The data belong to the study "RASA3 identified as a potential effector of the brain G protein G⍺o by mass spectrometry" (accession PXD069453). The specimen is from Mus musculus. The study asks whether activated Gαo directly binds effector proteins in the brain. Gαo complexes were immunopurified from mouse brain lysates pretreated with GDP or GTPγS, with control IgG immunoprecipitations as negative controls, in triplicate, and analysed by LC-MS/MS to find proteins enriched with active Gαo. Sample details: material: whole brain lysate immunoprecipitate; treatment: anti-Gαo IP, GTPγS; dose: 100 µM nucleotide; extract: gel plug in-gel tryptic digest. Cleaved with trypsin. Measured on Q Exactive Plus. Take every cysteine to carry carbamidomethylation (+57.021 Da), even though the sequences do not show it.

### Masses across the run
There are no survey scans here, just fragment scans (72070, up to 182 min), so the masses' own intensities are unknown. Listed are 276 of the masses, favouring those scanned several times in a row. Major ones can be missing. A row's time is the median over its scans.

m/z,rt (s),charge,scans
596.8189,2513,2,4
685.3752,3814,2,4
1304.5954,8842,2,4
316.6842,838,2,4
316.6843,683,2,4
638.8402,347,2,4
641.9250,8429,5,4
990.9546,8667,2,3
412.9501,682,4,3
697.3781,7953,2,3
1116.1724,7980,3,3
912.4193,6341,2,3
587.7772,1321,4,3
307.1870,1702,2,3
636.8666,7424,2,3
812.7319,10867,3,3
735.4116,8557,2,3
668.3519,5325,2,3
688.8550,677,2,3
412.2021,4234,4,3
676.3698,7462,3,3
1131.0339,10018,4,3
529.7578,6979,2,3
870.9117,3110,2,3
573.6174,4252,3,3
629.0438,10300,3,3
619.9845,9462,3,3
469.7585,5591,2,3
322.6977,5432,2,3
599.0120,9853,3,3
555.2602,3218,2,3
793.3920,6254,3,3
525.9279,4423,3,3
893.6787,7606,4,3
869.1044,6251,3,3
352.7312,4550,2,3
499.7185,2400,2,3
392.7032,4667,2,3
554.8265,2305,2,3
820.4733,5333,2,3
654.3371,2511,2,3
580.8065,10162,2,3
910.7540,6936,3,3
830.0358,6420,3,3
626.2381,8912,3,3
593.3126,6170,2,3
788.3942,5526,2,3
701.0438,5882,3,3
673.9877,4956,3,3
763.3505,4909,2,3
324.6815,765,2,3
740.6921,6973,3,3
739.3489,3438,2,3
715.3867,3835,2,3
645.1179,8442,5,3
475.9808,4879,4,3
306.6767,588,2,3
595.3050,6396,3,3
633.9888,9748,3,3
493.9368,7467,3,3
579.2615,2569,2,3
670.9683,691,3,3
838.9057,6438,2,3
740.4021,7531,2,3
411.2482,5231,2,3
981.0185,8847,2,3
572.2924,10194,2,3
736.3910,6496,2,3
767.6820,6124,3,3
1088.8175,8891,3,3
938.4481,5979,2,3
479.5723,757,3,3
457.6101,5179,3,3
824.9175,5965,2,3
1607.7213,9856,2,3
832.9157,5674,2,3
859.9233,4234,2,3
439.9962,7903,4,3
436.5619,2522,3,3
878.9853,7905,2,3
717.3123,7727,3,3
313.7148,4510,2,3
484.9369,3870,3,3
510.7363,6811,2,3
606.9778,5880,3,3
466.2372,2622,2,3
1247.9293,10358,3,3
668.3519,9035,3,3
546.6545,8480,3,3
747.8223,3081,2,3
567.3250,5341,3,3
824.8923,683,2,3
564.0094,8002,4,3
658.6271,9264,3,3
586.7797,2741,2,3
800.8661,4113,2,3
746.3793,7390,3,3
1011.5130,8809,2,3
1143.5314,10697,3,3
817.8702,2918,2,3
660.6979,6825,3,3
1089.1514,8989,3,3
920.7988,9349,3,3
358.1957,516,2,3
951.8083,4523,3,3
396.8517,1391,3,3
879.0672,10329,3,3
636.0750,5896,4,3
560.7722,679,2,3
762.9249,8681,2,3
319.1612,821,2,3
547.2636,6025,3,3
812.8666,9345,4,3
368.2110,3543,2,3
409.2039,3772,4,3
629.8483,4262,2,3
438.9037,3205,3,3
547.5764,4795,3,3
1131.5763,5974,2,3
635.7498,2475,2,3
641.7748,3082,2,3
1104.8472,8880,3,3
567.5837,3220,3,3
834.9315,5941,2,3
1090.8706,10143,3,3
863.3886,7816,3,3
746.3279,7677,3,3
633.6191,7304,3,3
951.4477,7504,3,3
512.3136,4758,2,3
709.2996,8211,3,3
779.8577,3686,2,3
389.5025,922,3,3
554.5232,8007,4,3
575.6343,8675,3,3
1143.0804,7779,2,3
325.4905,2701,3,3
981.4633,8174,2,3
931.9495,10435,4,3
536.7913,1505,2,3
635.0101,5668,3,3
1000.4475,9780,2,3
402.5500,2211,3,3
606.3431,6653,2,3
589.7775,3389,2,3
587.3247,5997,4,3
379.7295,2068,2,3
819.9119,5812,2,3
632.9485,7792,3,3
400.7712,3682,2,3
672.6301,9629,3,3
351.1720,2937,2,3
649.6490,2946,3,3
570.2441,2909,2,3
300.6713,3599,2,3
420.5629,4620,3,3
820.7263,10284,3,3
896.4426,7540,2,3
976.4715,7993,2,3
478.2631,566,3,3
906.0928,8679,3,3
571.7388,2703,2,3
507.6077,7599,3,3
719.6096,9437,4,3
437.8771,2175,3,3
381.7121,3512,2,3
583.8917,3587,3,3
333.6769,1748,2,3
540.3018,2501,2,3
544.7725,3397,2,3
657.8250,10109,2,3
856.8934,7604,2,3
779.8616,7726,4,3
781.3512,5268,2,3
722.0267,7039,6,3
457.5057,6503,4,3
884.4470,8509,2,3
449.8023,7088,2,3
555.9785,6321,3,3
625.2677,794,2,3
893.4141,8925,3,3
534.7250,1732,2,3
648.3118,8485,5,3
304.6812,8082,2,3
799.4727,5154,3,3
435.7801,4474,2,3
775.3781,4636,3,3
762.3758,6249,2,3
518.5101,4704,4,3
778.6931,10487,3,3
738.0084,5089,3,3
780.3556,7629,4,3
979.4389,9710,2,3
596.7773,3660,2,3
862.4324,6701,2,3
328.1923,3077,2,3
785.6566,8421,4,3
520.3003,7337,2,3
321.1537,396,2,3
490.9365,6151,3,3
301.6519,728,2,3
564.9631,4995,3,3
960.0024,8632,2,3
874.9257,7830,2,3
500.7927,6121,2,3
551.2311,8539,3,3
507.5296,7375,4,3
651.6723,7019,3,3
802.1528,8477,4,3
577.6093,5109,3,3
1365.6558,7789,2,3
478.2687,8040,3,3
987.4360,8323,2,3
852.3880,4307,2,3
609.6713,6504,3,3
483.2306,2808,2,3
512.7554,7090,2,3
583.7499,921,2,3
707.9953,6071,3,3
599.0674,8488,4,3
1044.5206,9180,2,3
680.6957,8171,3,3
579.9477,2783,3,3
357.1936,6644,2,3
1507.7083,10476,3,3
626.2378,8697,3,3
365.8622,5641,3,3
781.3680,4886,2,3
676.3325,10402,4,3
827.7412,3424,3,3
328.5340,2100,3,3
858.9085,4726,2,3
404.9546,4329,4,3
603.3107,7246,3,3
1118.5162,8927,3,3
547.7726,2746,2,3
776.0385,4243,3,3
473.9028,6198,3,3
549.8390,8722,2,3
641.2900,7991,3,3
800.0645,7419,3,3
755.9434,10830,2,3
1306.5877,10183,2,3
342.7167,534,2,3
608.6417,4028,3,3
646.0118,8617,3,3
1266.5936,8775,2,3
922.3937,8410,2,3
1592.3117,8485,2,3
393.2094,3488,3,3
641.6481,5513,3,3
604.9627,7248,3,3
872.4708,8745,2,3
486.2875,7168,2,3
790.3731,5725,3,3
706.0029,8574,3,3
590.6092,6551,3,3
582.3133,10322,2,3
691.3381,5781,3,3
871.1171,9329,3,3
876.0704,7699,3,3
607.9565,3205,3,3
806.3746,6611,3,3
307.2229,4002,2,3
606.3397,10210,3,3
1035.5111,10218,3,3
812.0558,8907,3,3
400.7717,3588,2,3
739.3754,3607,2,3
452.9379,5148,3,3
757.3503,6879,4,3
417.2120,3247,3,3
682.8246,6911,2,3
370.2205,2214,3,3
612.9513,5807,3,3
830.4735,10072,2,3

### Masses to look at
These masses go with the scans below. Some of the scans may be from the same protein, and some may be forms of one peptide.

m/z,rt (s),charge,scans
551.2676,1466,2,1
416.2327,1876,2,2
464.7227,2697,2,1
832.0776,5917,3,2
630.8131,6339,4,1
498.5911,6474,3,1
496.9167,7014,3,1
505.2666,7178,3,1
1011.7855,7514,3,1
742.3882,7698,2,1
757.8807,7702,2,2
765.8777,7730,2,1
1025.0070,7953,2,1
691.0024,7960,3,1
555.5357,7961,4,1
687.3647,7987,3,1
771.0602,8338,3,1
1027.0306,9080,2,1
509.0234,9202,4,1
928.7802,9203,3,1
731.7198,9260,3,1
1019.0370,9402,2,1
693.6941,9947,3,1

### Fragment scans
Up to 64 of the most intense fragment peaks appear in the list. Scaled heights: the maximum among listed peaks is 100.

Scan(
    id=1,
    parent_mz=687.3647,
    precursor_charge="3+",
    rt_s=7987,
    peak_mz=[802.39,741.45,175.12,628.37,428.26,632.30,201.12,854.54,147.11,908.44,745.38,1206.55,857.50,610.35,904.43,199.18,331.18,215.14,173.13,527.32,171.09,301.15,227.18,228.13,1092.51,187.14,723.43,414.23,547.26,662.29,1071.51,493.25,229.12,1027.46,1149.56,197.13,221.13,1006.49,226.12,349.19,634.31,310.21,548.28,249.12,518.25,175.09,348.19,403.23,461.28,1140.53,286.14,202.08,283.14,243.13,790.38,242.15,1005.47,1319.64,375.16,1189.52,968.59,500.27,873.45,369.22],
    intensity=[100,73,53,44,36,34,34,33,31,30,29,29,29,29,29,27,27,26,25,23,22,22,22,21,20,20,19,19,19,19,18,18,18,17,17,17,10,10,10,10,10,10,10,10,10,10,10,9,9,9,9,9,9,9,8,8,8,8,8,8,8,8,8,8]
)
ID: KGDILTLLNSTNK[+27.9949]DWWK
P(correct): 0.80
From: Spectrin alpha chain, non-erythrocytic 1 (Sptan1, P16546), if the peptide is right
Fragment matches: [(147.11, "y1"), (634.31, "y4"), (790.38, "y5"), (904.43, "y6"), (1005.47, "y7"), (1092.51, "y8"), (1206.55, "y9"), (1319.64, "y10"), (301.15, "b3"), (414.23, "b4"), (527.32, "b5"), (628.37, "b6"), (741.45, "b7"), (854.54, "b8"), (968.59, "b9"), (1189.52, "y9-NH3"), (283.14, "b3-H2O"), (610.35, "b6-H2O"), (723.43, "b7-H2O"), (286.14, "int GDI"), (1006.49, "y7 isotope")]

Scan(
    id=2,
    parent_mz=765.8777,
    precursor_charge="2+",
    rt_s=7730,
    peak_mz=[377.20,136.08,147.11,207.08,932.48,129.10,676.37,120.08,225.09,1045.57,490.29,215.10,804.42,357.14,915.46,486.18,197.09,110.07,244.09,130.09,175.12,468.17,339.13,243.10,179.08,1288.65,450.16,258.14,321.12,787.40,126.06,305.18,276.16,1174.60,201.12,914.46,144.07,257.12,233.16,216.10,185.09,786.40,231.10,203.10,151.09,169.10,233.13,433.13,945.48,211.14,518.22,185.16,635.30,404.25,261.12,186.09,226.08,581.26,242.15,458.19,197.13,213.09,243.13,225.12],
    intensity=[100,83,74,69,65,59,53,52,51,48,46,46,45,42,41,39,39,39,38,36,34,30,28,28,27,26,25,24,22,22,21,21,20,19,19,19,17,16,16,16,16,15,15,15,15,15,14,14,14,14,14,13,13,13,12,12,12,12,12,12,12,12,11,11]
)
ID: [+42.0106]-EANELQQWITEK
P(correct): 0.70
From: Spectrin alpha chain, non-erythrocytic 1 (Sptan1, P16546), if the peptide is right
Fragment matches: [(147.11, "y1"), (276.16, "y2"), (377.20, "y3"), (490.29, "y4"), (676.37, "y5"), (804.42, "y6"), (932.48, "y7"), (1045.57, "y8"), (1174.60, "y9"), (1288.65, "y10"), (243.10, "b2"), (357.14, "b3"), (486.18, "b4"), (129.10, "y1-H2O"), (130.09, "y1-NH3"), (258.14, "y2-H2O"), (787.40, "y6-NH3"), (914.46, "y7-H2O"), (915.46, "y7-NH3"), (225.09, "b2-H2O"), (339.13, "b3-H2O"), (468.17, "b4-H2O"), (581.26, "b5-H2O"), (144.07, "a1"), (215.10, "a2"), (458.19, "a4"), (186.09, "int AN"), (203.10, "int TE-CO"), (213.09, "int TE-H2O"), (216.10, "int NE-CO"), (225.12, "int EL-H2O"), (226.08, "int NE-H2O"), (231.10, "int TE"), (242.15, "int LQ"), (243.13, "int EL"), (244.09, "int NE"), (257.12, "int QQ")]

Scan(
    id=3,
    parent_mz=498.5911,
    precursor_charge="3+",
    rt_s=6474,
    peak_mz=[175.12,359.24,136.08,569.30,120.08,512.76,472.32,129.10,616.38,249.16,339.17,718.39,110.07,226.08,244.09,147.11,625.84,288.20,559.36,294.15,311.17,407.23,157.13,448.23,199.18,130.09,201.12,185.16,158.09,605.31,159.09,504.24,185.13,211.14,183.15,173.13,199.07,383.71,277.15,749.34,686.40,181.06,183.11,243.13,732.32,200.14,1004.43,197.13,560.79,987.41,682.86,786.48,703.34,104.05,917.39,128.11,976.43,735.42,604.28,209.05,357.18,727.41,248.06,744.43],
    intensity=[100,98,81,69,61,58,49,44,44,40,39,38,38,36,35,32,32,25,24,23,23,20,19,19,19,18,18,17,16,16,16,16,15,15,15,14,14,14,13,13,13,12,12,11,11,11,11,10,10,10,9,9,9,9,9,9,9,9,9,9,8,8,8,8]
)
ID: ENLLEEQGSIALR with a sodium ion in place of a proton (+21.982 Da) (unlocalised)
P(correct): 0.90
From: Spectrin alpha chain, non-erythrocytic 1 (Sptan1, P16546)
Fragment matches: [(175.12, "y1"), (288.20, "y2"), (359.24, "y3"), (472.32, "y4"), (559.36, "y5"), (616.38, "y6"), (744.43, "y7"), (448.23, "y8 2+"), (512.76, "y9 2+"), (569.30, "y10 2+"), (625.84, "y11 2+"), (682.86, "y12 2+"), (244.09, "b2"), (357.18, "b3"), (158.09, "y1-NH3"), (727.41, "y7-NH3"), (504.24, "y9-NH3 2+"), (560.79, "y10-NH3 2+"), (226.08, "b2-H2O"), (339.17, "b3-H2O"), (732.32, "b6-H2O"), (917.39, "b8-H2O"), (1004.43, "b9-H2O"), (157.13, "int IA-CO"), (173.13, "int SI-CO"), (183.11, "int SI-H2O"), (185.13, "int IA"), (201.12, "int SI"), (243.13, "int LE")]

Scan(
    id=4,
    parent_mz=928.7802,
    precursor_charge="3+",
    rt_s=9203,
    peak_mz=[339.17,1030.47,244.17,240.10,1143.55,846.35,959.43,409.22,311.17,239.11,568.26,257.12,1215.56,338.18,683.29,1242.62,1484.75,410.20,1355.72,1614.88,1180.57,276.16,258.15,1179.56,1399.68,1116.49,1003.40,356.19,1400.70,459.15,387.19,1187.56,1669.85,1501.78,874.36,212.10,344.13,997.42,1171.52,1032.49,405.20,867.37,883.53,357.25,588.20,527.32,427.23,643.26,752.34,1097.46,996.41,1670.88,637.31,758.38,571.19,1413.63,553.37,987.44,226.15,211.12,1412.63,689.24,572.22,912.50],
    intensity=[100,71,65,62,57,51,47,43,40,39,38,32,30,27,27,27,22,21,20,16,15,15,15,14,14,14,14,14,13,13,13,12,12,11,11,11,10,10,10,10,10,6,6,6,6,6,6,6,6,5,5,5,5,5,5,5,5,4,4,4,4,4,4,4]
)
ID: QQVAPMDDETGKELVLALYDYQ[+0.9840]EK
P(correct): 0.99
From: Spectrin alpha chain, non-erythrocytic 1 (Sptan1, P16546)
Fragment matches: [(276.16, "y2"), (405.20, "y3"), (568.26, "y4"), (683.29, "y5"), (846.35, "y6"), (959.43, "y7"), (1030.47, "y8"), (1143.55, "y9"), (1242.62, "y10"), (1355.72, "y11"), (1484.75, "y12"), (1669.85, "y14"), (1179.56, "y20 2+"), (257.12, "b2"), (356.19, "b3"), (427.23, "b4"), (258.15, "y2-H2O"), (387.19, "y3-H2O"), (239.11, "b2-H2O"), (240.10, "b2-NH3"), (338.18, "b3-H2O"), (339.17, "b3-NH3"), (409.22, "b4-H2O"), (410.20, "b4-NH3"), (637.31, "b6-H2O"), (752.34, "b7-H2O"), (867.37, "b8-H2O"), (996.41, "b9-H2O"), (1097.46, "b10-H2O"), (344.13, "int PMD"), (459.15, "int PMDD"), (588.20, "int PMDDE"), (689.24, "int PMDDET")]

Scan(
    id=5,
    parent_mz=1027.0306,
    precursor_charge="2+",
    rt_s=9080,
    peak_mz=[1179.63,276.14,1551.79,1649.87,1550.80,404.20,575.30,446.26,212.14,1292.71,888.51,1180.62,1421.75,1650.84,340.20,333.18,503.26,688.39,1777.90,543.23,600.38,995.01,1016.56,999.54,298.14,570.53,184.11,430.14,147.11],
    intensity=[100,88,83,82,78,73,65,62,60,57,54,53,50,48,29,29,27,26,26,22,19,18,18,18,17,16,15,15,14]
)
ID: M[+15.9949]KQVEELYQSLLELGEK
P(correct): 0.99
From: Spectrin alpha chain, non-erythrocytic 1 (Sptan1, P16546)
Fragment matches: [(147.11, "y1"), (333.18, "y3"), (446.26, "y4"), (575.30, "y5"), (688.39, "y6"), (888.51, "y8"), (1016.56, "y9"), (1179.63, "y10"), (1292.71, "y11"), (1421.75, "y12"), (1550.80, "y13"), (1649.87, "y14"), (276.14, "b2"), (404.20, "b3"), (503.26, "b4"), (1777.90, "b15"), (999.54, "y9-NH3"), (212.14, "b2-CH4SO"), (340.20, "b3-CH4SO")]

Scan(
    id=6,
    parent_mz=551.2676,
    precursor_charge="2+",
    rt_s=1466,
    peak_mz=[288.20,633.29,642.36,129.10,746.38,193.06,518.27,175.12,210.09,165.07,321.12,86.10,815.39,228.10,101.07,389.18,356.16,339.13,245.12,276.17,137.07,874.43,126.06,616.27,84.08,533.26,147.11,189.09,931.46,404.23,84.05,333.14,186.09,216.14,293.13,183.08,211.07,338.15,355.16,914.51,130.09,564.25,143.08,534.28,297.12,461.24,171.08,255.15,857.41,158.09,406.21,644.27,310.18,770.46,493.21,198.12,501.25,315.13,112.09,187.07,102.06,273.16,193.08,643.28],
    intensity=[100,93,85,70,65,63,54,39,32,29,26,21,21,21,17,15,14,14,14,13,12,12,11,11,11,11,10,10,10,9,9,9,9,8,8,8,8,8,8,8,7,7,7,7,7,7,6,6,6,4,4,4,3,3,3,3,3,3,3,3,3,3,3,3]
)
ID: [+42.0106]-QGQIDNQTR
P(correct): 0.85
From: Spectrin alpha chain, non-erythrocytic 1 (Sptan1, P16546)
Fragment matches: [(175.12, "y1"), (276.17, "y2"), (404.23, "y3"), (518.27, "y4"), (633.29, "y5"), (746.38, "y6"), (874.43, "y7"), (931.46, "y8"), (171.08, "b1"), (228.10, "b2"), (356.16, "b3"), (158.09, "y1-NH3"), (616.27, "y5-NH3"), (857.41, "y7-NH3"), (210.09, "b2-H2O"), (211.07, "b2-NH3"), (338.15, "b3-H2O"), (339.13, "b3-NH3"), (143.08, "a1"), (186.09, "int GQ"), (84.05, "imm Q-NH3"), (86.10, "imm L/I"), (101.07, "imm Q"), (112.09, "imm R-NH3")]

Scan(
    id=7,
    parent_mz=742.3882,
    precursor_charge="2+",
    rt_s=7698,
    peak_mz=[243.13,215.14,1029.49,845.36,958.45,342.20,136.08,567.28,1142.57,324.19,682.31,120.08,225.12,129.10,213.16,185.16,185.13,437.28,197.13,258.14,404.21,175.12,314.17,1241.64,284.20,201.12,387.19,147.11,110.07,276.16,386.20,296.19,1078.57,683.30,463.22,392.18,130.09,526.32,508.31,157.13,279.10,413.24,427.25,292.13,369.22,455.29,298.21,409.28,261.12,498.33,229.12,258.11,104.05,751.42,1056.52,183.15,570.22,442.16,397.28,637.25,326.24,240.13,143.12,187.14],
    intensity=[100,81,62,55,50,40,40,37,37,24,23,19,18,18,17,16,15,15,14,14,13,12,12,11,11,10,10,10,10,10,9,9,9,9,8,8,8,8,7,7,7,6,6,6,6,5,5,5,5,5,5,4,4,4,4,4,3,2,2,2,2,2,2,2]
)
ID: ELVLALYDYQEK
P(correct): 0.99
From: Spectrin alpha chain, non-erythrocytic 1 (Sptan1, P16546)
Fragment matches: [(147.11, "y1"), (276.16, "y2"), (404.21, "y3"), (567.28, "y4"), (682.31, "y5"), (845.36, "y6"), (958.45, "y7"), (1029.49, "y8"), (1142.57, "y9"), (1241.64, "y10"), (243.13, "b2"), (342.20, "b3"), (455.29, "b4"), (526.32, "b5"), (129.10, "y1-H2O"), (130.09, "y1-NH3"), (258.14, "y2-H2O"), (386.20, "y3-H2O"), (387.19, "y3-NH3"), (225.12, "b2-H2O"), (324.19, "b3-H2O"), (437.28, "b4-H2O"), (508.31, "b5-H2O"), (215.14, "a2"), (498.33, "a5"), (157.13, "int LA-CO"), (185.13, "int LA"), (185.16, "int LV-CO"), (213.16, "int LV"), (258.11, "int QE"), (279.10, "int YD"), (284.20, "int VLA"), (292.13, "int YQ"), (298.21, "int LAL"), (326.24, "int LVL"), (392.18, "int LYD"), (397.28, "int LVLA"), (442.16, "int YDY"), (463.22, "int ALYD"), (570.22, "int YDYQ"), (136.08, "imm Y")]

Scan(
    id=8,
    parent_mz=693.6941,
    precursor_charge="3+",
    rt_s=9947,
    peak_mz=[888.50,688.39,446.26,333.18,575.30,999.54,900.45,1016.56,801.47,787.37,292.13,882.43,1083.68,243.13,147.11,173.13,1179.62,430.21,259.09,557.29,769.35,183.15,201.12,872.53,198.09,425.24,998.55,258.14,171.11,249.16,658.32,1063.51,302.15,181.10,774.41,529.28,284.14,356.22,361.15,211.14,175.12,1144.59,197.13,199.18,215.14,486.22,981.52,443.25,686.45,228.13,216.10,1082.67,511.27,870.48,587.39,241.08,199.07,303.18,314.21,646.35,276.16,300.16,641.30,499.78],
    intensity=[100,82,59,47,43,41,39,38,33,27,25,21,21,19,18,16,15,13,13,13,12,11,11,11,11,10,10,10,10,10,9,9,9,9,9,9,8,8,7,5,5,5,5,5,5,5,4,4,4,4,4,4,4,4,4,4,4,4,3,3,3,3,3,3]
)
Compared with scan 5, this peptide measures about 26.01 Da heavier. Shared peaks include that scan's y1, y3, y4, y5, y6, y8, y9 and y10. Shifted by that mass: scan 5's b2 to 302.15, b3 to 430.21, b4 to 529.28.
ID: [+42.0106]-MKQVEELYQSLLELGEK
P(correct): 0.70
Other possibilities: MK[+42.0106]QVEELYQSLLELGEK (0.15)
From: Spectrin alpha chain, non-erythrocytic 1 (Sptan1, P16546)
Fragment matches for the first candidate: [(147.11, "y1"), (276.16, "y2"), (333.18, "y3"), (446.26, "y4"), (575.30, "y5"), (688.39, "y6"), (801.47, "y7"), (888.50, "y8"), (1016.56, "y9"), (1179.62, "y10"), (302.15, "b2"), (430.21, "b3"), (529.28, "b4"), (658.32, "b5"), (787.37, "b6"), (900.45, "b7"), (1063.51, "b8"), (258.14, "y2-H2O"), (557.29, "y5-H2O"), (870.48, "y8-H2O"), (998.55, "y9-H2O"), (999.54, "y9-NH3"), (499.78, "y9-H2O 2+"), (284.14, "b2-H2O"), (511.27, "b4-H2O"), (769.35, "b6-H2O"), (882.43, "b7-H2O"), (171.11, "int LG"), (173.13, "int SL-CO"), (198.09, "int QS-H2O"), (201.12, "int SL"), (215.14, "int EL-CO"), (216.10, "int QS"), (228.13, "int QV"), (241.08, "int EE-H2O"), (243.13, "int EL"), (259.09, "int EE"), (292.13, "int YQ"), (300.16, "int ELG"), (314.21, "int SLL"), (356.22, "int LLE"), (443.25, "int SLLE"), (486.22, "int QVEE")]

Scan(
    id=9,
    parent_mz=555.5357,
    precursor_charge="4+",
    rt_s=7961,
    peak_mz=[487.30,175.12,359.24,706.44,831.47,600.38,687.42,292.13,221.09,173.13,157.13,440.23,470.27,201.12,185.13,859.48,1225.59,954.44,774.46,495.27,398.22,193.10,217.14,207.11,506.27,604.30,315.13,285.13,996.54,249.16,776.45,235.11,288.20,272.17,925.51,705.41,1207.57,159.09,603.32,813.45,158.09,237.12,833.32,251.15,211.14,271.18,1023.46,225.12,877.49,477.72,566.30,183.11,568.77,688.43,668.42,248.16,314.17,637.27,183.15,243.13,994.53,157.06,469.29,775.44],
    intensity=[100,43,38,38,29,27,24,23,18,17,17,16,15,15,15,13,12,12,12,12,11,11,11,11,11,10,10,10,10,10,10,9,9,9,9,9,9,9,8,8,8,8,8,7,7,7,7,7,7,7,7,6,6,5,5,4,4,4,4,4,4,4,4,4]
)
ID: [+42.0106]-KHEALMSDLSAYGSSIQALR
P(correct): 0.85
From: Spectrin alpha chain, non-erythrocytic 1 (Sptan1, P16546)
Fragment matches: [(175.12, "y1"), (288.20, "y2"), (359.24, "y3"), (487.30, "y4"), (600.38, "y5"), (687.42, "y6"), (774.46, "y7"), (831.47, "y8"), (994.53, "y9"), (954.44, "b8"), (477.72, "b8 2+"), (1225.59, "b11"), (158.09, "y1-NH3"), (271.18, "y2-NH3"), (469.29, "y4-H2O"), (470.27, "y4-NH3"), (813.45, "y8-H2O"), (603.32, "b5-H2O"), (604.30, "b5-NH3"), (568.77, "b10-H2O 2+"), (1207.57, "b11-H2O"), (157.13, "int AL-CO"), (173.13, "int LS-CO"), (183.11, "int LS-H2O"), (185.13, "int AL"), (193.10, "int YG-CO"), (201.12, "int LS"), (207.11, "int AY-CO"), (221.09, "int YG"), (235.11, "int AY"), (292.13, "int AYG"), (314.17, "int EAL")]

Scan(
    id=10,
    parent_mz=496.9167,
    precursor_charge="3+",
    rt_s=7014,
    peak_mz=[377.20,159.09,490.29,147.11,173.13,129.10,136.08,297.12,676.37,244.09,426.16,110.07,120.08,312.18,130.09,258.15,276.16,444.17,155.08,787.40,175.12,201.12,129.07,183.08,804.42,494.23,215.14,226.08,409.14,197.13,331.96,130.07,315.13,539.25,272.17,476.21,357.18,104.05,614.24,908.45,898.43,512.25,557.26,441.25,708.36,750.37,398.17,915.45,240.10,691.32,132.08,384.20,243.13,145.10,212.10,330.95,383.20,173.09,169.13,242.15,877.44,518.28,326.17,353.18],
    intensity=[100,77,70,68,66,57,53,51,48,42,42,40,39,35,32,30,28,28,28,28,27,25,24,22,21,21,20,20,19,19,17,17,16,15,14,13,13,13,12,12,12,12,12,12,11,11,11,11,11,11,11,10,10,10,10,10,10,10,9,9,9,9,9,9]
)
ID: EANELQQWITEK
P(correct): 0.98
From: Spectrin alpha chain, non-erythrocytic 1 (Sptan1, P16546)
Fragment matches: [(147.11, "y1"), (276.16, "y2"), (377.20, "y3"), (490.29, "y4"), (676.37, "y5"), (804.42, "y6"), (315.13, "b3"), (444.17, "b4"), (557.26, "b5"), (129.10, "y1-H2O"), (130.09, "y1-NH3"), (258.15, "y2-H2O"), (787.40, "y6-NH3"), (915.45, "y7-NH3"), (183.08, "b2-H2O"), (297.12, "b3-H2O"), (426.16, "b4-H2O"), (539.25, "b5-H2O"), (173.09, "a2"), (197.13, "int IT-H2O"), (215.14, "int IT"), (226.08, "int NE-H2O"), (242.15, "int LQ"), (243.13, "int EL"), (244.09, "int NE"), (357.18, "int NEL"), (159.09, "imm W")]

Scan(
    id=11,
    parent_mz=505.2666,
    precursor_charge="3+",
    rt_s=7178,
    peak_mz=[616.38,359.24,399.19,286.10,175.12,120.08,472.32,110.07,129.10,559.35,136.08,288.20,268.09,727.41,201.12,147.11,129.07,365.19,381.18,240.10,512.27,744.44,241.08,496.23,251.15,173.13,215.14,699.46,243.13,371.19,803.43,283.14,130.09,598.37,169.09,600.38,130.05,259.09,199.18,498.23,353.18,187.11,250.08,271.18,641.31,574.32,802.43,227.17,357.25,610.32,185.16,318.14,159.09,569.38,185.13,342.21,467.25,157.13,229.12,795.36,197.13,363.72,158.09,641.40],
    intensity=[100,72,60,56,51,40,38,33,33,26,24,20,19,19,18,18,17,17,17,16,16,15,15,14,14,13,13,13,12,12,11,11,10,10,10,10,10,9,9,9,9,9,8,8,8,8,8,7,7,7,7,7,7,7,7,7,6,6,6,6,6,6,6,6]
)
Relative to scan 3, the neutral mass is about 20.03 Da heavier. The peaks in common include scan 3's y1, y2, y3, y4, y5, y6 and y7.
ID: [+42.0106]-ENLLEEQGSIALR
P(correct): 0.90
From: Spectrin alpha chain, non-erythrocytic 1 (Sptan1, P16546)
Fragment matches: [(175.12, "y1"), (288.20, "y2"), (359.24, "y3"), (472.32, "y4"), (559.35, "y5"), (616.38, "y6"), (744.44, "y7"), (286.10, "b2"), (399.19, "b3"), (512.27, "b4"), (158.09, "y1-NH3"), (271.18, "y2-NH3"), (342.21, "y3-NH3"), (598.37, "y6-H2O"), (727.41, "y7-NH3"), (363.72, "y7-H2O 2+"), (268.09, "b2-H2O"), (381.18, "b3-H2O"), (371.19, "a3"), (157.13, "int IA-CO"), (173.13, "int SI-CO"), (185.13, "int IA"), (199.18, "int LL-CO"), (201.12, "int SI"), (215.14, "int LE-CO"), (227.17, "int LL"), (241.08, "int EE-H2O"), (243.13, "int LE"), (259.09, "int EE")]

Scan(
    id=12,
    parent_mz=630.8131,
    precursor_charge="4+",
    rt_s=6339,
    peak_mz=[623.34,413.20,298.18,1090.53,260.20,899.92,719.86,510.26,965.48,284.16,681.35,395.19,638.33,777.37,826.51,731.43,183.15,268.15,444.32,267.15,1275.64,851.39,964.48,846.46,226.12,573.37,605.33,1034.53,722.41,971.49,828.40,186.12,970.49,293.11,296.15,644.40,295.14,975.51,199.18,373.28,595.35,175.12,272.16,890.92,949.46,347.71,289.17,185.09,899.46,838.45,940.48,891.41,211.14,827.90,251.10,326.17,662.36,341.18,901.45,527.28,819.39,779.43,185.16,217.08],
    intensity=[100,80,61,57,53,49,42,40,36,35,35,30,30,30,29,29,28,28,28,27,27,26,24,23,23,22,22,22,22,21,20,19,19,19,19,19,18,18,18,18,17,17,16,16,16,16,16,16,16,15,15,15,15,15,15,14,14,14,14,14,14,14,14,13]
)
ID: [+26.0157]-EKEPIVGSTDYGKDEDSAEALLK
P(correct): 0.85
From: Spectrin alpha chain, non-erythrocytic 1 (Sptan1, P16546)
Fragment matches: [(260.20, "y2"), (373.28, "y3"), (444.32, "y4"), (573.37, "y5"), (644.40, "y6"), (731.43, "y7"), (846.46, "y8"), (975.51, "y9"), (1090.53, "y10"), (1275.64, "y12"), (638.33, "y12 2+"), (719.86, "y13 2+"), (777.37, "y14 2+"), (827.90, "y15 2+"), (899.92, "y17 2+"), (949.46, "y18 2+"), (284.16, "b2"), (413.20, "b3"), (510.26, "b4"), (623.34, "b5"), (722.41, "b6"), (779.43, "b7"), (819.39, "y15-NH3 2+"), (890.92, "y17-H2O 2+"), (891.41, "y17-NH3 2+"), (395.19, "b3-H2O"), (605.33, "b5-H2O"), (183.15, "int PI-CO"), (186.12, "int GK"), (211.14, "int PI"), (217.08, "int TD"), (828.40, "y15 2+ isotope")]

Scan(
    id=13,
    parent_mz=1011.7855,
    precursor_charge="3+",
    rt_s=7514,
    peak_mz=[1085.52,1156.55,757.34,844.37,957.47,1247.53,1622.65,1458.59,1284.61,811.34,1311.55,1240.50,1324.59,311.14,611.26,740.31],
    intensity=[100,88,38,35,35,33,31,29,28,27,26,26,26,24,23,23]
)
ID: RQDLEDSLQAQQYFADANEAESW[+15.9949]M[+15.9949]R
P(correct): 0.70
From: Spectrin alpha chain, non-erythrocytic 1 (Sptan1, P16546), if the peptide is right
Fragment matches: [(611.26, "y4"), (740.31, "y5"), (811.34, "y6"), (1240.50, "y10"), (1458.59, "y12"), (757.34, "b6"), (844.37, "b7"), (957.47, "b8"), (1085.52, "b9"), (1156.55, "b10"), (1284.61, "b11"), (1247.53, "y11-CH4SO"), (311.14, "int YF")]

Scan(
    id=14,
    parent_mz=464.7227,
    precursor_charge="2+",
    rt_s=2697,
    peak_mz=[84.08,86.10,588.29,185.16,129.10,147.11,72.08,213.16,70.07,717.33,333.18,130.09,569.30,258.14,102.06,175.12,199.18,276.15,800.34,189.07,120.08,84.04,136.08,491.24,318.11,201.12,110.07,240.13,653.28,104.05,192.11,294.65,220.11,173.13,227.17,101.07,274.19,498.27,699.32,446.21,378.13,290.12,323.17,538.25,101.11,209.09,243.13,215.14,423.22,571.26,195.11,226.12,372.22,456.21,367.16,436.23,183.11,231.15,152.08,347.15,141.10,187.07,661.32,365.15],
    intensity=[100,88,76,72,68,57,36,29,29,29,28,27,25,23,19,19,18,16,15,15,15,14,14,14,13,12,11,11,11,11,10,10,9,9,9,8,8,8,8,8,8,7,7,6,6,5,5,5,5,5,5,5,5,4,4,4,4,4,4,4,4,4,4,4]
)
ID: KFDDFQ[+0.9840]K
P(correct): 0.90
From: Spectrin alpha chain, non-erythrocytic 1 (Sptan1, P16546)
Fragment matches: [(147.11, "y1"), (276.15, "y2"), (423.22, "y3"), (538.25, "y4"), (653.28, "y5"), (800.34, "y6"), (129.10, "y1-H2O"), (130.09, "y1-NH3"), (258.14, "y2-H2O"), (101.11, "a1"), (456.21, "precursor-NH3 2+"), (84.08, "imm K-NH3"), (120.08, "imm F")]

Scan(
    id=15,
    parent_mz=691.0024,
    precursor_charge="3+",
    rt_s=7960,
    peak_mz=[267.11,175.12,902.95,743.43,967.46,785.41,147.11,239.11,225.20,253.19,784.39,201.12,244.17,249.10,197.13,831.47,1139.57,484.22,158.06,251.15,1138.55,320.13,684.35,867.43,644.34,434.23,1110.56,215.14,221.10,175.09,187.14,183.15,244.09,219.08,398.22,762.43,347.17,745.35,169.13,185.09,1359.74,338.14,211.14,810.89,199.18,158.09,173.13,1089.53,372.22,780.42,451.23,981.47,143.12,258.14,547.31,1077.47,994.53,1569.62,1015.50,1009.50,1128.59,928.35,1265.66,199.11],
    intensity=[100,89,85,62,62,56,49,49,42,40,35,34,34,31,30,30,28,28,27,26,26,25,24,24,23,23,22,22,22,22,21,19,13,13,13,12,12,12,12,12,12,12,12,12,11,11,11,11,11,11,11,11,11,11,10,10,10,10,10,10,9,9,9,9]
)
ID: HEALMSDLSAYGSSIQALR, carrying a sodium ion in place of a proton (+21.982 Da) at an undetermined site
P(correct): 0.40
From: Spectrin alpha chain, non-erythrocytic 1 (Sptan1, P16546), if the peptide is right
Fragment matches: [(175.12, "y1"), (831.47, "y8"), (994.53, "y9"), (1265.66, "y12"), (810.89, "y15 2+"), (867.43, "y16 2+"), (902.95, "y17 2+"), (967.46, "y18 2+"), (267.11, "b2"), (338.14, "b3"), (451.23, "b4"), (1077.47, "b10"), (158.09, "y1-NH3"), (249.10, "b2-H2O"), (320.13, "b3-H2O"), (239.11, "a2")]

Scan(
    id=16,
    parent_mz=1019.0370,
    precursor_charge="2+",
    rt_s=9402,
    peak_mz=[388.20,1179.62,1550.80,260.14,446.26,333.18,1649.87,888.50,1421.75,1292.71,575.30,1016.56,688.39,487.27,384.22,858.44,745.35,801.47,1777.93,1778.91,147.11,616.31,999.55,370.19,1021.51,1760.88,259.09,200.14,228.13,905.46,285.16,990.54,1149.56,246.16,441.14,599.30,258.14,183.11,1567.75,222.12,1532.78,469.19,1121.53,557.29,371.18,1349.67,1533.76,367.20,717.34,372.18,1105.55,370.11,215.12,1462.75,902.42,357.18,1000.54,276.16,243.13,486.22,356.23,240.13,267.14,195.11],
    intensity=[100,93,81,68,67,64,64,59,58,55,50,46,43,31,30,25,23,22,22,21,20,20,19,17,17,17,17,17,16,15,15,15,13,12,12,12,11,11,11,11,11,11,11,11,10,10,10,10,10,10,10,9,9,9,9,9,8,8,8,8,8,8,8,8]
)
Against scan 5, the neutral mass is about 15.99 Da lighter. Shared peaks include scan 5's y6, y8, y9, y10, y11, y12, y13 and y14. Shifted by that mass: that scan's b2 to 260.14, b3 to 388.20, b4 to 487.27.
ID: MKQVEELYQSLLELGEK
P(correct): 0.99
From: Spectrin alpha chain, non-erythrocytic 1 (Sptan1, P16546)
Fragment matches: [(147.11, "y1"), (276.16, "y2"), (333.18, "y3"), (446.26, "y4"), (575.30, "y5"), (688.39, "y6"), (801.47, "y7"), (888.50, "y8"), (1016.56, "y9"), (1179.62, "y10"), (1292.71, "y11"), (1421.75, "y12"), (1550.80, "y13"), (1649.87, "y14"), (1777.93, "y15"), (260.14, "b2"), (388.20, "b3"), (487.27, "b4"), (616.31, "b5"), (745.35, "b6"), (858.44, "b7"), (1021.51, "b8"), (1149.56, "b9"), (1349.67, "b11"), (1462.75, "b12"), (258.14, "y2-H2O"), (557.29, "y5-H2O"), (999.55, "y9-NH3"), (1532.78, "y13-H2O"), (1533.76, "y13-NH3"), (370.19, "b3-H2O"), (371.18, "b3-NH3"), (200.14, "int QV-CO"), (228.13, "int QV"), (243.13, "int EL"), (259.09, "int EE"), (356.23, "int KQV"), (357.18, "int QVE"), (372.18, "int EEL"), (486.22, "int QVEE")]

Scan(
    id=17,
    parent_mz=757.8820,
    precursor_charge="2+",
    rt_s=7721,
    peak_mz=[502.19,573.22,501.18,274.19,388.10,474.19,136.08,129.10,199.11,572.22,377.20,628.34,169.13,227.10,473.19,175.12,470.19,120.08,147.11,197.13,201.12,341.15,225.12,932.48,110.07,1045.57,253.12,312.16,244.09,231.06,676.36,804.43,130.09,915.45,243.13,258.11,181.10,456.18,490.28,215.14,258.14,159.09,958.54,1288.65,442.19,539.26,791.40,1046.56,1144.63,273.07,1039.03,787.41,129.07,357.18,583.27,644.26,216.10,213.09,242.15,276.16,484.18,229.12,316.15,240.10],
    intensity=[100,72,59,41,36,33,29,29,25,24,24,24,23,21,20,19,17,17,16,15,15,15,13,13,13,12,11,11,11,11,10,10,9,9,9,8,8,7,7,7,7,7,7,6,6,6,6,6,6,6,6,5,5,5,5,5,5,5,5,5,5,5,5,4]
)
Relative to scan 10, this peptide measures about 26.02 Da heavier. Shared peaks include scan 10's y1, y2, y3, y4, y5 and y6. Moved by the same mass: that scan's b3 to 341.15, b4 to 470.19, b5 to 583.27.
ID: [+26.0157]-EANELQQWITEK
P(correct): 0.90
From: Spectrin alpha chain, non-erythrocytic 1 (Sptan1, P16546)
Fragment matches: [(147.11, "y1"), (276.16, "y2"), (377.20, "y3"), (490.28, "y4"), (676.36, "y5"), (804.43, "y6"), (932.48, "y7"), (1045.57, "y8"), (1288.65, "y10"), (227.10, "b2"), (341.15, "b3"), (470.19, "b4"), (583.27, "b5"), (129.10, "y1-H2O"), (130.09, "y1-NH3"), (258.14, "y2-H2O"), (787.41, "y6-NH3"), (915.45, "y7-NH3"), (199.11, "a2"), (442.19, "a4"), (357.18, "int NEL"), (159.09, "imm W")]

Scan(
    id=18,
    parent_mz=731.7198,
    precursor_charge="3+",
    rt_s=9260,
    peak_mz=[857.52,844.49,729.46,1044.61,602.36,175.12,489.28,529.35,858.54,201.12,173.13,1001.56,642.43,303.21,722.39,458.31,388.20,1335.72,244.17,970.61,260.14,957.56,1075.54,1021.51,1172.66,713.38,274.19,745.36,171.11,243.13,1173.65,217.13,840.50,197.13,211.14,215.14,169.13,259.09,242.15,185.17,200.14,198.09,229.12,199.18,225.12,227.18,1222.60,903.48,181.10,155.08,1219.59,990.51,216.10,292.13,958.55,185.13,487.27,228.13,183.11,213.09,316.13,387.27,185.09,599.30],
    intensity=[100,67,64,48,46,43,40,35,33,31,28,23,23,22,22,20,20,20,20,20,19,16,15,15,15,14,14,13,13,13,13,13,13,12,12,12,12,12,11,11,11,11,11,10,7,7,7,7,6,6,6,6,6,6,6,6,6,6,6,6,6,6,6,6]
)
Compared with scan 16, the neutral mass is about 156.08 Da heavier. Shared peaks include that scan's b2, b3, b4, b6 and b8. Shifted by that mass: scan 16's y7 to 957.56 (y8 here), y8 to 1044.61 (y9 here), y9 to 1172.66 (y10 here), y10 to 1335.72 (y11 here).
ID: MKQVEELYQSLLELGEKR
P(correct): 0.90
From: Spectrin alpha chain, non-erythrocytic 1 (Sptan1, P16546)
Fragment matches: [(175.12, "y1"), (303.21, "y2"), (489.28, "y4"), (602.36, "y5"), (844.49, "y7"), (957.56, "y8"), (1044.61, "y9"), (1172.66, "y10"), (1335.72, "y11"), (903.48, "y15 2+"), (260.14, "b2"), (388.20, "b3"), (487.27, "b4"), (745.36, "b6"), (1021.51, "b8"), (713.38, "y6-H2O")]

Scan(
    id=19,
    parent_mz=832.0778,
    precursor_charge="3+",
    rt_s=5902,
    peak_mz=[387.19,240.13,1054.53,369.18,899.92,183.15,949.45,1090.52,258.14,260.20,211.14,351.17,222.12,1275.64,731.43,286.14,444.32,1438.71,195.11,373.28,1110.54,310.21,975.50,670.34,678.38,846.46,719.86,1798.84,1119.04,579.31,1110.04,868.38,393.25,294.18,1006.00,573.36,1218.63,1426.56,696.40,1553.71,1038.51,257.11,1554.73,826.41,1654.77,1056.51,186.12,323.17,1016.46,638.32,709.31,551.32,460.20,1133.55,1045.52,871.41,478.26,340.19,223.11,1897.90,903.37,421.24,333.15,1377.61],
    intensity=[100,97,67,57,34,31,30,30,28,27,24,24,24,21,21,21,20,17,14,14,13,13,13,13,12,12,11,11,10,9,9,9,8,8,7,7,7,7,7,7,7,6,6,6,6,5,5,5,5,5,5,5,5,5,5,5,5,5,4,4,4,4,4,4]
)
Relative to scan 12, the neutral mass is about 26.01 Da lighter. The peaks in common include scan 12's y8, y9, y10, y12, y12 2+, y13 2+, y17 2+ and y18 2+. Shifted by that mass: that scan's b2 to 258.14, b3 to 387.19, b6 to 696.40.
ID: EKEPIVGSTDYGKDEDSAEALLK
P(correct): 0.99
From: Spectrin alpha chain, non-erythrocytic 1 (Sptan1, P16546)
Fragment matches: [(260.20, "y2"), (373.28, "y3"), (444.32, "y4"), (573.36, "y5"), (731.43, "y7"), (846.46, "y8"), (975.50, "y9"), (1090.52, "y10"), (1218.63, "y11"), (1275.64, "y12"), (638.32, "y12 2+"), (1438.71, "y13"), (719.86, "y13 2+"), (1654.77, "y15"), (871.41, "y16 2+"), (1798.84, "y17"), (899.92, "y17 2+"), (1897.90, "y18"), (949.45, "y18 2+"), (1006.00, "y19 2+"), (1054.53, "y20 2+"), (1119.04, "y21 2+"), (258.14, "b2"), (387.19, "b3"), (696.40, "b6"), (1045.52, "y20-H2O 2+"), (1110.04, "y21-H2O 2+"), (240.13, "b2-H2O"), (369.18, "b3-H2O"), (579.31, "b5-H2O"), (678.38, "b6-H2O"), (340.19, "b6-NH3 2+"), (1038.51, "b10-H2O"), (826.41, "precursor-NH3 3+"), (183.15, "int PI-CO"), (186.12, "int GK"), (211.14, "int PI"), (310.21, "int PIV"), (1110.54, "y21-H2O 2+ isotope")]

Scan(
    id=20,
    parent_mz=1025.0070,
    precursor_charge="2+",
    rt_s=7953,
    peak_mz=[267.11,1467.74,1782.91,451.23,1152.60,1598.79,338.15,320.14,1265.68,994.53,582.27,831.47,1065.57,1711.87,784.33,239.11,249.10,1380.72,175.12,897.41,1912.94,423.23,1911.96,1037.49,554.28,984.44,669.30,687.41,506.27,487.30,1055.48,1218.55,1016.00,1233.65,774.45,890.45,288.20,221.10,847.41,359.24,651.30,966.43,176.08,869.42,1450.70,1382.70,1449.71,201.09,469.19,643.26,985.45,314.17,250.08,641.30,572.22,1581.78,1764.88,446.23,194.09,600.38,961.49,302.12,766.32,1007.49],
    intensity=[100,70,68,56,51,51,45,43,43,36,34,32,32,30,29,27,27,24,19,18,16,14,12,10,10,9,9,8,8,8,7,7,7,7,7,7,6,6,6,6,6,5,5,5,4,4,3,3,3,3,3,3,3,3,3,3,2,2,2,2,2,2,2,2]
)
Against scan 9, the neutral mass is about 170.11 Da lighter. Recurring here: scan 9's y2, y3, y4, y5, y6, y7, y8 and y9. Moved by the same mass: scan 9's b8 to 784.33 (b7 here), b11 to 1055.48 (b10 here).
ID: HEALMSDLSAYGSSIQALR
P(correct): 0.99
From: Spectrin alpha chain, non-erythrocytic 1 (Sptan1, P16546)
Fragment matches: [(175.12, "y1"), (288.20, "y2"), (359.24, "y3"), (487.30, "y4"), (600.38, "y5"), (687.41, "y6"), (774.45, "y7"), (831.47, "y8"), (994.53, "y9"), (1065.57, "y10"), (1152.60, "y11"), (1265.68, "y12"), (1380.72, "y13"), (1467.74, "y14"), (1598.79, "y15"), (1711.87, "y16"), (1782.91, "y17"), (1911.96, "y18"), (267.11, "b2"), (338.15, "b3"), (451.23, "b4"), (582.27, "b5"), (669.30, "b6"), (784.33, "b7"), (897.41, "b8"), (1055.48, "b10"), (1218.55, "b11"), (1764.88, "y17-H2O"), (249.10, "b2-H2O"), (320.14, "b3-H2O"), (651.30, "b6-H2O"), (766.32, "b7-H2O"), (966.43, "b9-H2O"), (239.11, "a2"), (423.23, "a4"), (554.28, "a5"), (641.30, "a6"), (869.42, "a8"), (1016.00, "precursor-H2O 2+"), (201.09, "int EA"), (314.17, "int EAL")]

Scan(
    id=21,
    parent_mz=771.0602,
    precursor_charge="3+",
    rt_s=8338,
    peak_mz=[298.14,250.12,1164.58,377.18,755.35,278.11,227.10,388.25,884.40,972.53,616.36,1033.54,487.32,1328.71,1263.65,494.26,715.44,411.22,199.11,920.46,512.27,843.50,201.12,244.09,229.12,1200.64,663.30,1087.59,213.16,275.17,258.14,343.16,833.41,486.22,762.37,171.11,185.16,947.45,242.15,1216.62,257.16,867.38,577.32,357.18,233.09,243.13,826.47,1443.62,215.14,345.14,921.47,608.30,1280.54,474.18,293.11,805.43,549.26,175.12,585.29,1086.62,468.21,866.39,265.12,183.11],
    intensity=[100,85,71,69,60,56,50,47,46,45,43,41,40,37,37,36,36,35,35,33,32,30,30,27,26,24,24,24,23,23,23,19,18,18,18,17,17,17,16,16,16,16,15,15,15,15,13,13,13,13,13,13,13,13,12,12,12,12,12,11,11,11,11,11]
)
ID: [+26.0157]-EAALTNEEVGADLEQVEVLQK
P(correct): 0.90
From: Spectrin alpha chain, non-erythrocytic 1 (Sptan1, P16546)
Fragment matches: [(275.17, "y2"), (388.25, "y3"), (487.32, "y4"), (616.36, "y5"), (715.44, "y6"), (843.50, "y7"), (972.53, "y8"), (1200.64, "y10"), (1328.71, "y12"), (227.10, "b2"), (298.14, "b3"), (411.22, "b4"), (512.27, "b5"), (755.35, "b7"), (884.40, "b8"), (257.16, "y2-H2O"), (258.14, "y2-NH3"), (826.47, "y7-NH3"), (494.26, "b5-H2O"), (608.30, "b6-H2O"), (866.39, "b8-H2O"), (867.38, "b8-NH3"), (199.11, "a2"), (185.16, "int VL-CO"), (201.12, "int EV-CO"), (213.16, "int VL"), (215.14, "int LT"), (229.12, "int EV"), (242.15, "int LQ"), (243.13, "int LE"), (244.09, "int NE"), (343.16, "int VGAD"), (345.14, "int TNE"), (357.18, "int EQV"), (474.18, "int TNEE"), (486.22, "int DLEQ")]

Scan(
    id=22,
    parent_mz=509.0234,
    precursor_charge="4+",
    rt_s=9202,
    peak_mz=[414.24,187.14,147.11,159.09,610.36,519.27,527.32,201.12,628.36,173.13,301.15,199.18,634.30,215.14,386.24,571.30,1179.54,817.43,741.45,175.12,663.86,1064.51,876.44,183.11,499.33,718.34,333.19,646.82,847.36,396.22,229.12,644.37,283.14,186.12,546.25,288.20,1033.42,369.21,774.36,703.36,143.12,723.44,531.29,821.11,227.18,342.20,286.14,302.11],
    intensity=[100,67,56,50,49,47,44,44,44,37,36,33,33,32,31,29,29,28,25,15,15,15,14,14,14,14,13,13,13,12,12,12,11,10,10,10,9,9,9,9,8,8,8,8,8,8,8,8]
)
ID: KGDILTLLN[+0.9840]STNKDWWK
P(correct): 0.98
From: Spectrin alpha chain, non-erythrocytic 1 (Sptan1, P16546)
Fragment matches: [(147.11, "y1"), (333.19, "y2"), (519.27, "y3"), (634.30, "y4"), (876.44, "y6"), (1064.51, "y8"), (1179.54, "y9"), (646.82, "y10 2+"), (703.36, "y11 2+"), (186.12, "b2"), (301.15, "b3"), (414.24, "b4"), (527.32, "b5"), (628.36, "b6"), (741.45, "b7"), (283.14, "b3-H2O"), (396.22, "b4-H2O"), (610.36, "b6-H2O"), (723.44, "b7-H2O"), (386.24, "a4"), (499.33, "a5"), (187.14, "int LT-CO"), (199.18, "int IL-CO"), (201.12, "int DI-CO"), (215.14, "int LT"), (227.18, "int IL"), (229.12, "int DI"), (286.14, "int GDI"), (302.11, "int DW"), (159.09, "imm W")]

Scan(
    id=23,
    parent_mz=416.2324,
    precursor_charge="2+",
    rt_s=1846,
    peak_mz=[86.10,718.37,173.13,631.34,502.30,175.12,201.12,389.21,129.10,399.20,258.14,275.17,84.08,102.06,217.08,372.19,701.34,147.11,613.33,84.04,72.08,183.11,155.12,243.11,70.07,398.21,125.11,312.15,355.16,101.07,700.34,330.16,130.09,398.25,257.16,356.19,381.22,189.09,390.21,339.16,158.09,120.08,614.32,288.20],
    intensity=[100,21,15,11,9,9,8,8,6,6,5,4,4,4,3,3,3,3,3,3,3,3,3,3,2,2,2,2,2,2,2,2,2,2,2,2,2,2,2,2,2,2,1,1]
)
ID: LSELNQK
P(correct): 0.99
From: Spectrin alpha chain, non-erythrocytic 1 (Sptan1, P16546)
Fragment matches: [(147.11, "y1"), (275.17, "y2"), (389.21, "y3"), (502.30, "y4"), (631.34, "y5"), (718.37, "y6"), (201.12, "b2"), (330.16, "b3"), (129.10, "y1-H2O"), (130.09, "y1-NH3"), (257.16, "y2-H2O"), (258.14, "y2-NH3"), (372.19, "y3-NH3"), (613.33, "y5-H2O"), (614.32, "y5-NH3"), (701.34, "y6-NH3"), (183.11, "b2-H2O"), (312.15, "b3-H2O"), (173.13, "a2"), (189.09, "int SE-CO"), (217.08, "int SE"), (243.11, "int NQ"), (84.04, "imm E-H2O"), (84.08, "imm K-NH3"), (86.10, "imm L/I"), (101.07, "imm Q"), (102.06, "imm E")]

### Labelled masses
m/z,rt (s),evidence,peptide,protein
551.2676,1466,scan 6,[+42.0106]-QGQIDNQTR,Sptan1
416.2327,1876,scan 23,LSELNQK,Sptan1
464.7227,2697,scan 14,KFDDFQ[+0.9840]K,Sptan1
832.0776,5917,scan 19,EKEPIVGSTDYGKDEDSAEALLK,Sptan1
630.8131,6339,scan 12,[+26.0157]-EKEPIVGSTDYGKDEDSAEALLK,Sptan1
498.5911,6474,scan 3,ENLLEEQGSIALR with a sodium ion in place of a proton (+21.982 Da) (unlocalised),Sptan1
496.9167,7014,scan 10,EANELQQWITEK,Sptan1
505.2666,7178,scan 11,[+42.0106]-ENLLEEQGSIALR,Sptan1
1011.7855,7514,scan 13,RQDLEDSLQAQQYFADANEAESW[+15.9949]M[+15.9949]R (uncertain),"Sptan1, if the peptide is right"
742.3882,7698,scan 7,ELVLALYDYQEK,Sptan1
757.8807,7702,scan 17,[+26.0157]-EANELQQWITEK,Sptan1
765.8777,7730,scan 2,[+42.0106]-EANELQQWITEK (uncertain),"Sptan1, if the peptide is right"
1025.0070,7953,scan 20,HEALMSDLSAYGSSIQALR,Sptan1
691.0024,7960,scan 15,"HEALMSDLSAYGSSIQALR and a sodium ion in place of a proton (+21.982 Da), position not fixed by the fragments (only a guess)","Sptan1, if the peptide is right"
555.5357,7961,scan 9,[+42.0106]-KHEALMSDLSAYGSSIQALR,Sptan1
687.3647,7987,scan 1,KGDILTLLNSTNK[+27.9949]DWWK (uncertain),"Sptan1, if the peptide is right"
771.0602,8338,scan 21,[+26.0157]-EAALTNEEVGADLEQVEVLQK,Sptan1
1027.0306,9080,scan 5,M[+15.9949]KQVEELYQSLLELGEK,Sptan1
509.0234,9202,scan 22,KGDILTLLN[+0.9840]STNKDWWK,Sptan1
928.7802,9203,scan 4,QQVAPMDDETGKELVLALYDYQ[+0.9840]EK,Sptan1
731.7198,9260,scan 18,MKQVEELYQSLLELGEKR,Sptan1
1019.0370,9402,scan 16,MKQVEELYQSLLELGEK,Sptan1
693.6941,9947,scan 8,[+42.0106]-MKQVEELYQSLLELGEK (site uncertain),Sptan1

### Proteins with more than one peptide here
- Scans 3, 4, 5, 6, 7, 8, 9, 10, 11, 12, 14, 16, 17, 18, 19, 20, 21, 22 and 23: 14 peptides of Spectrin alpha chain, non-erythrocytic 1 (Sptan1, P16546). These scans cover residues 865-871, 908-950, 958-981, 990-1006, 1033-1054, 1066-1083 and 1099-1138 of its 2472 residues. Scans 1, 2, 13 and 15 may belong here too.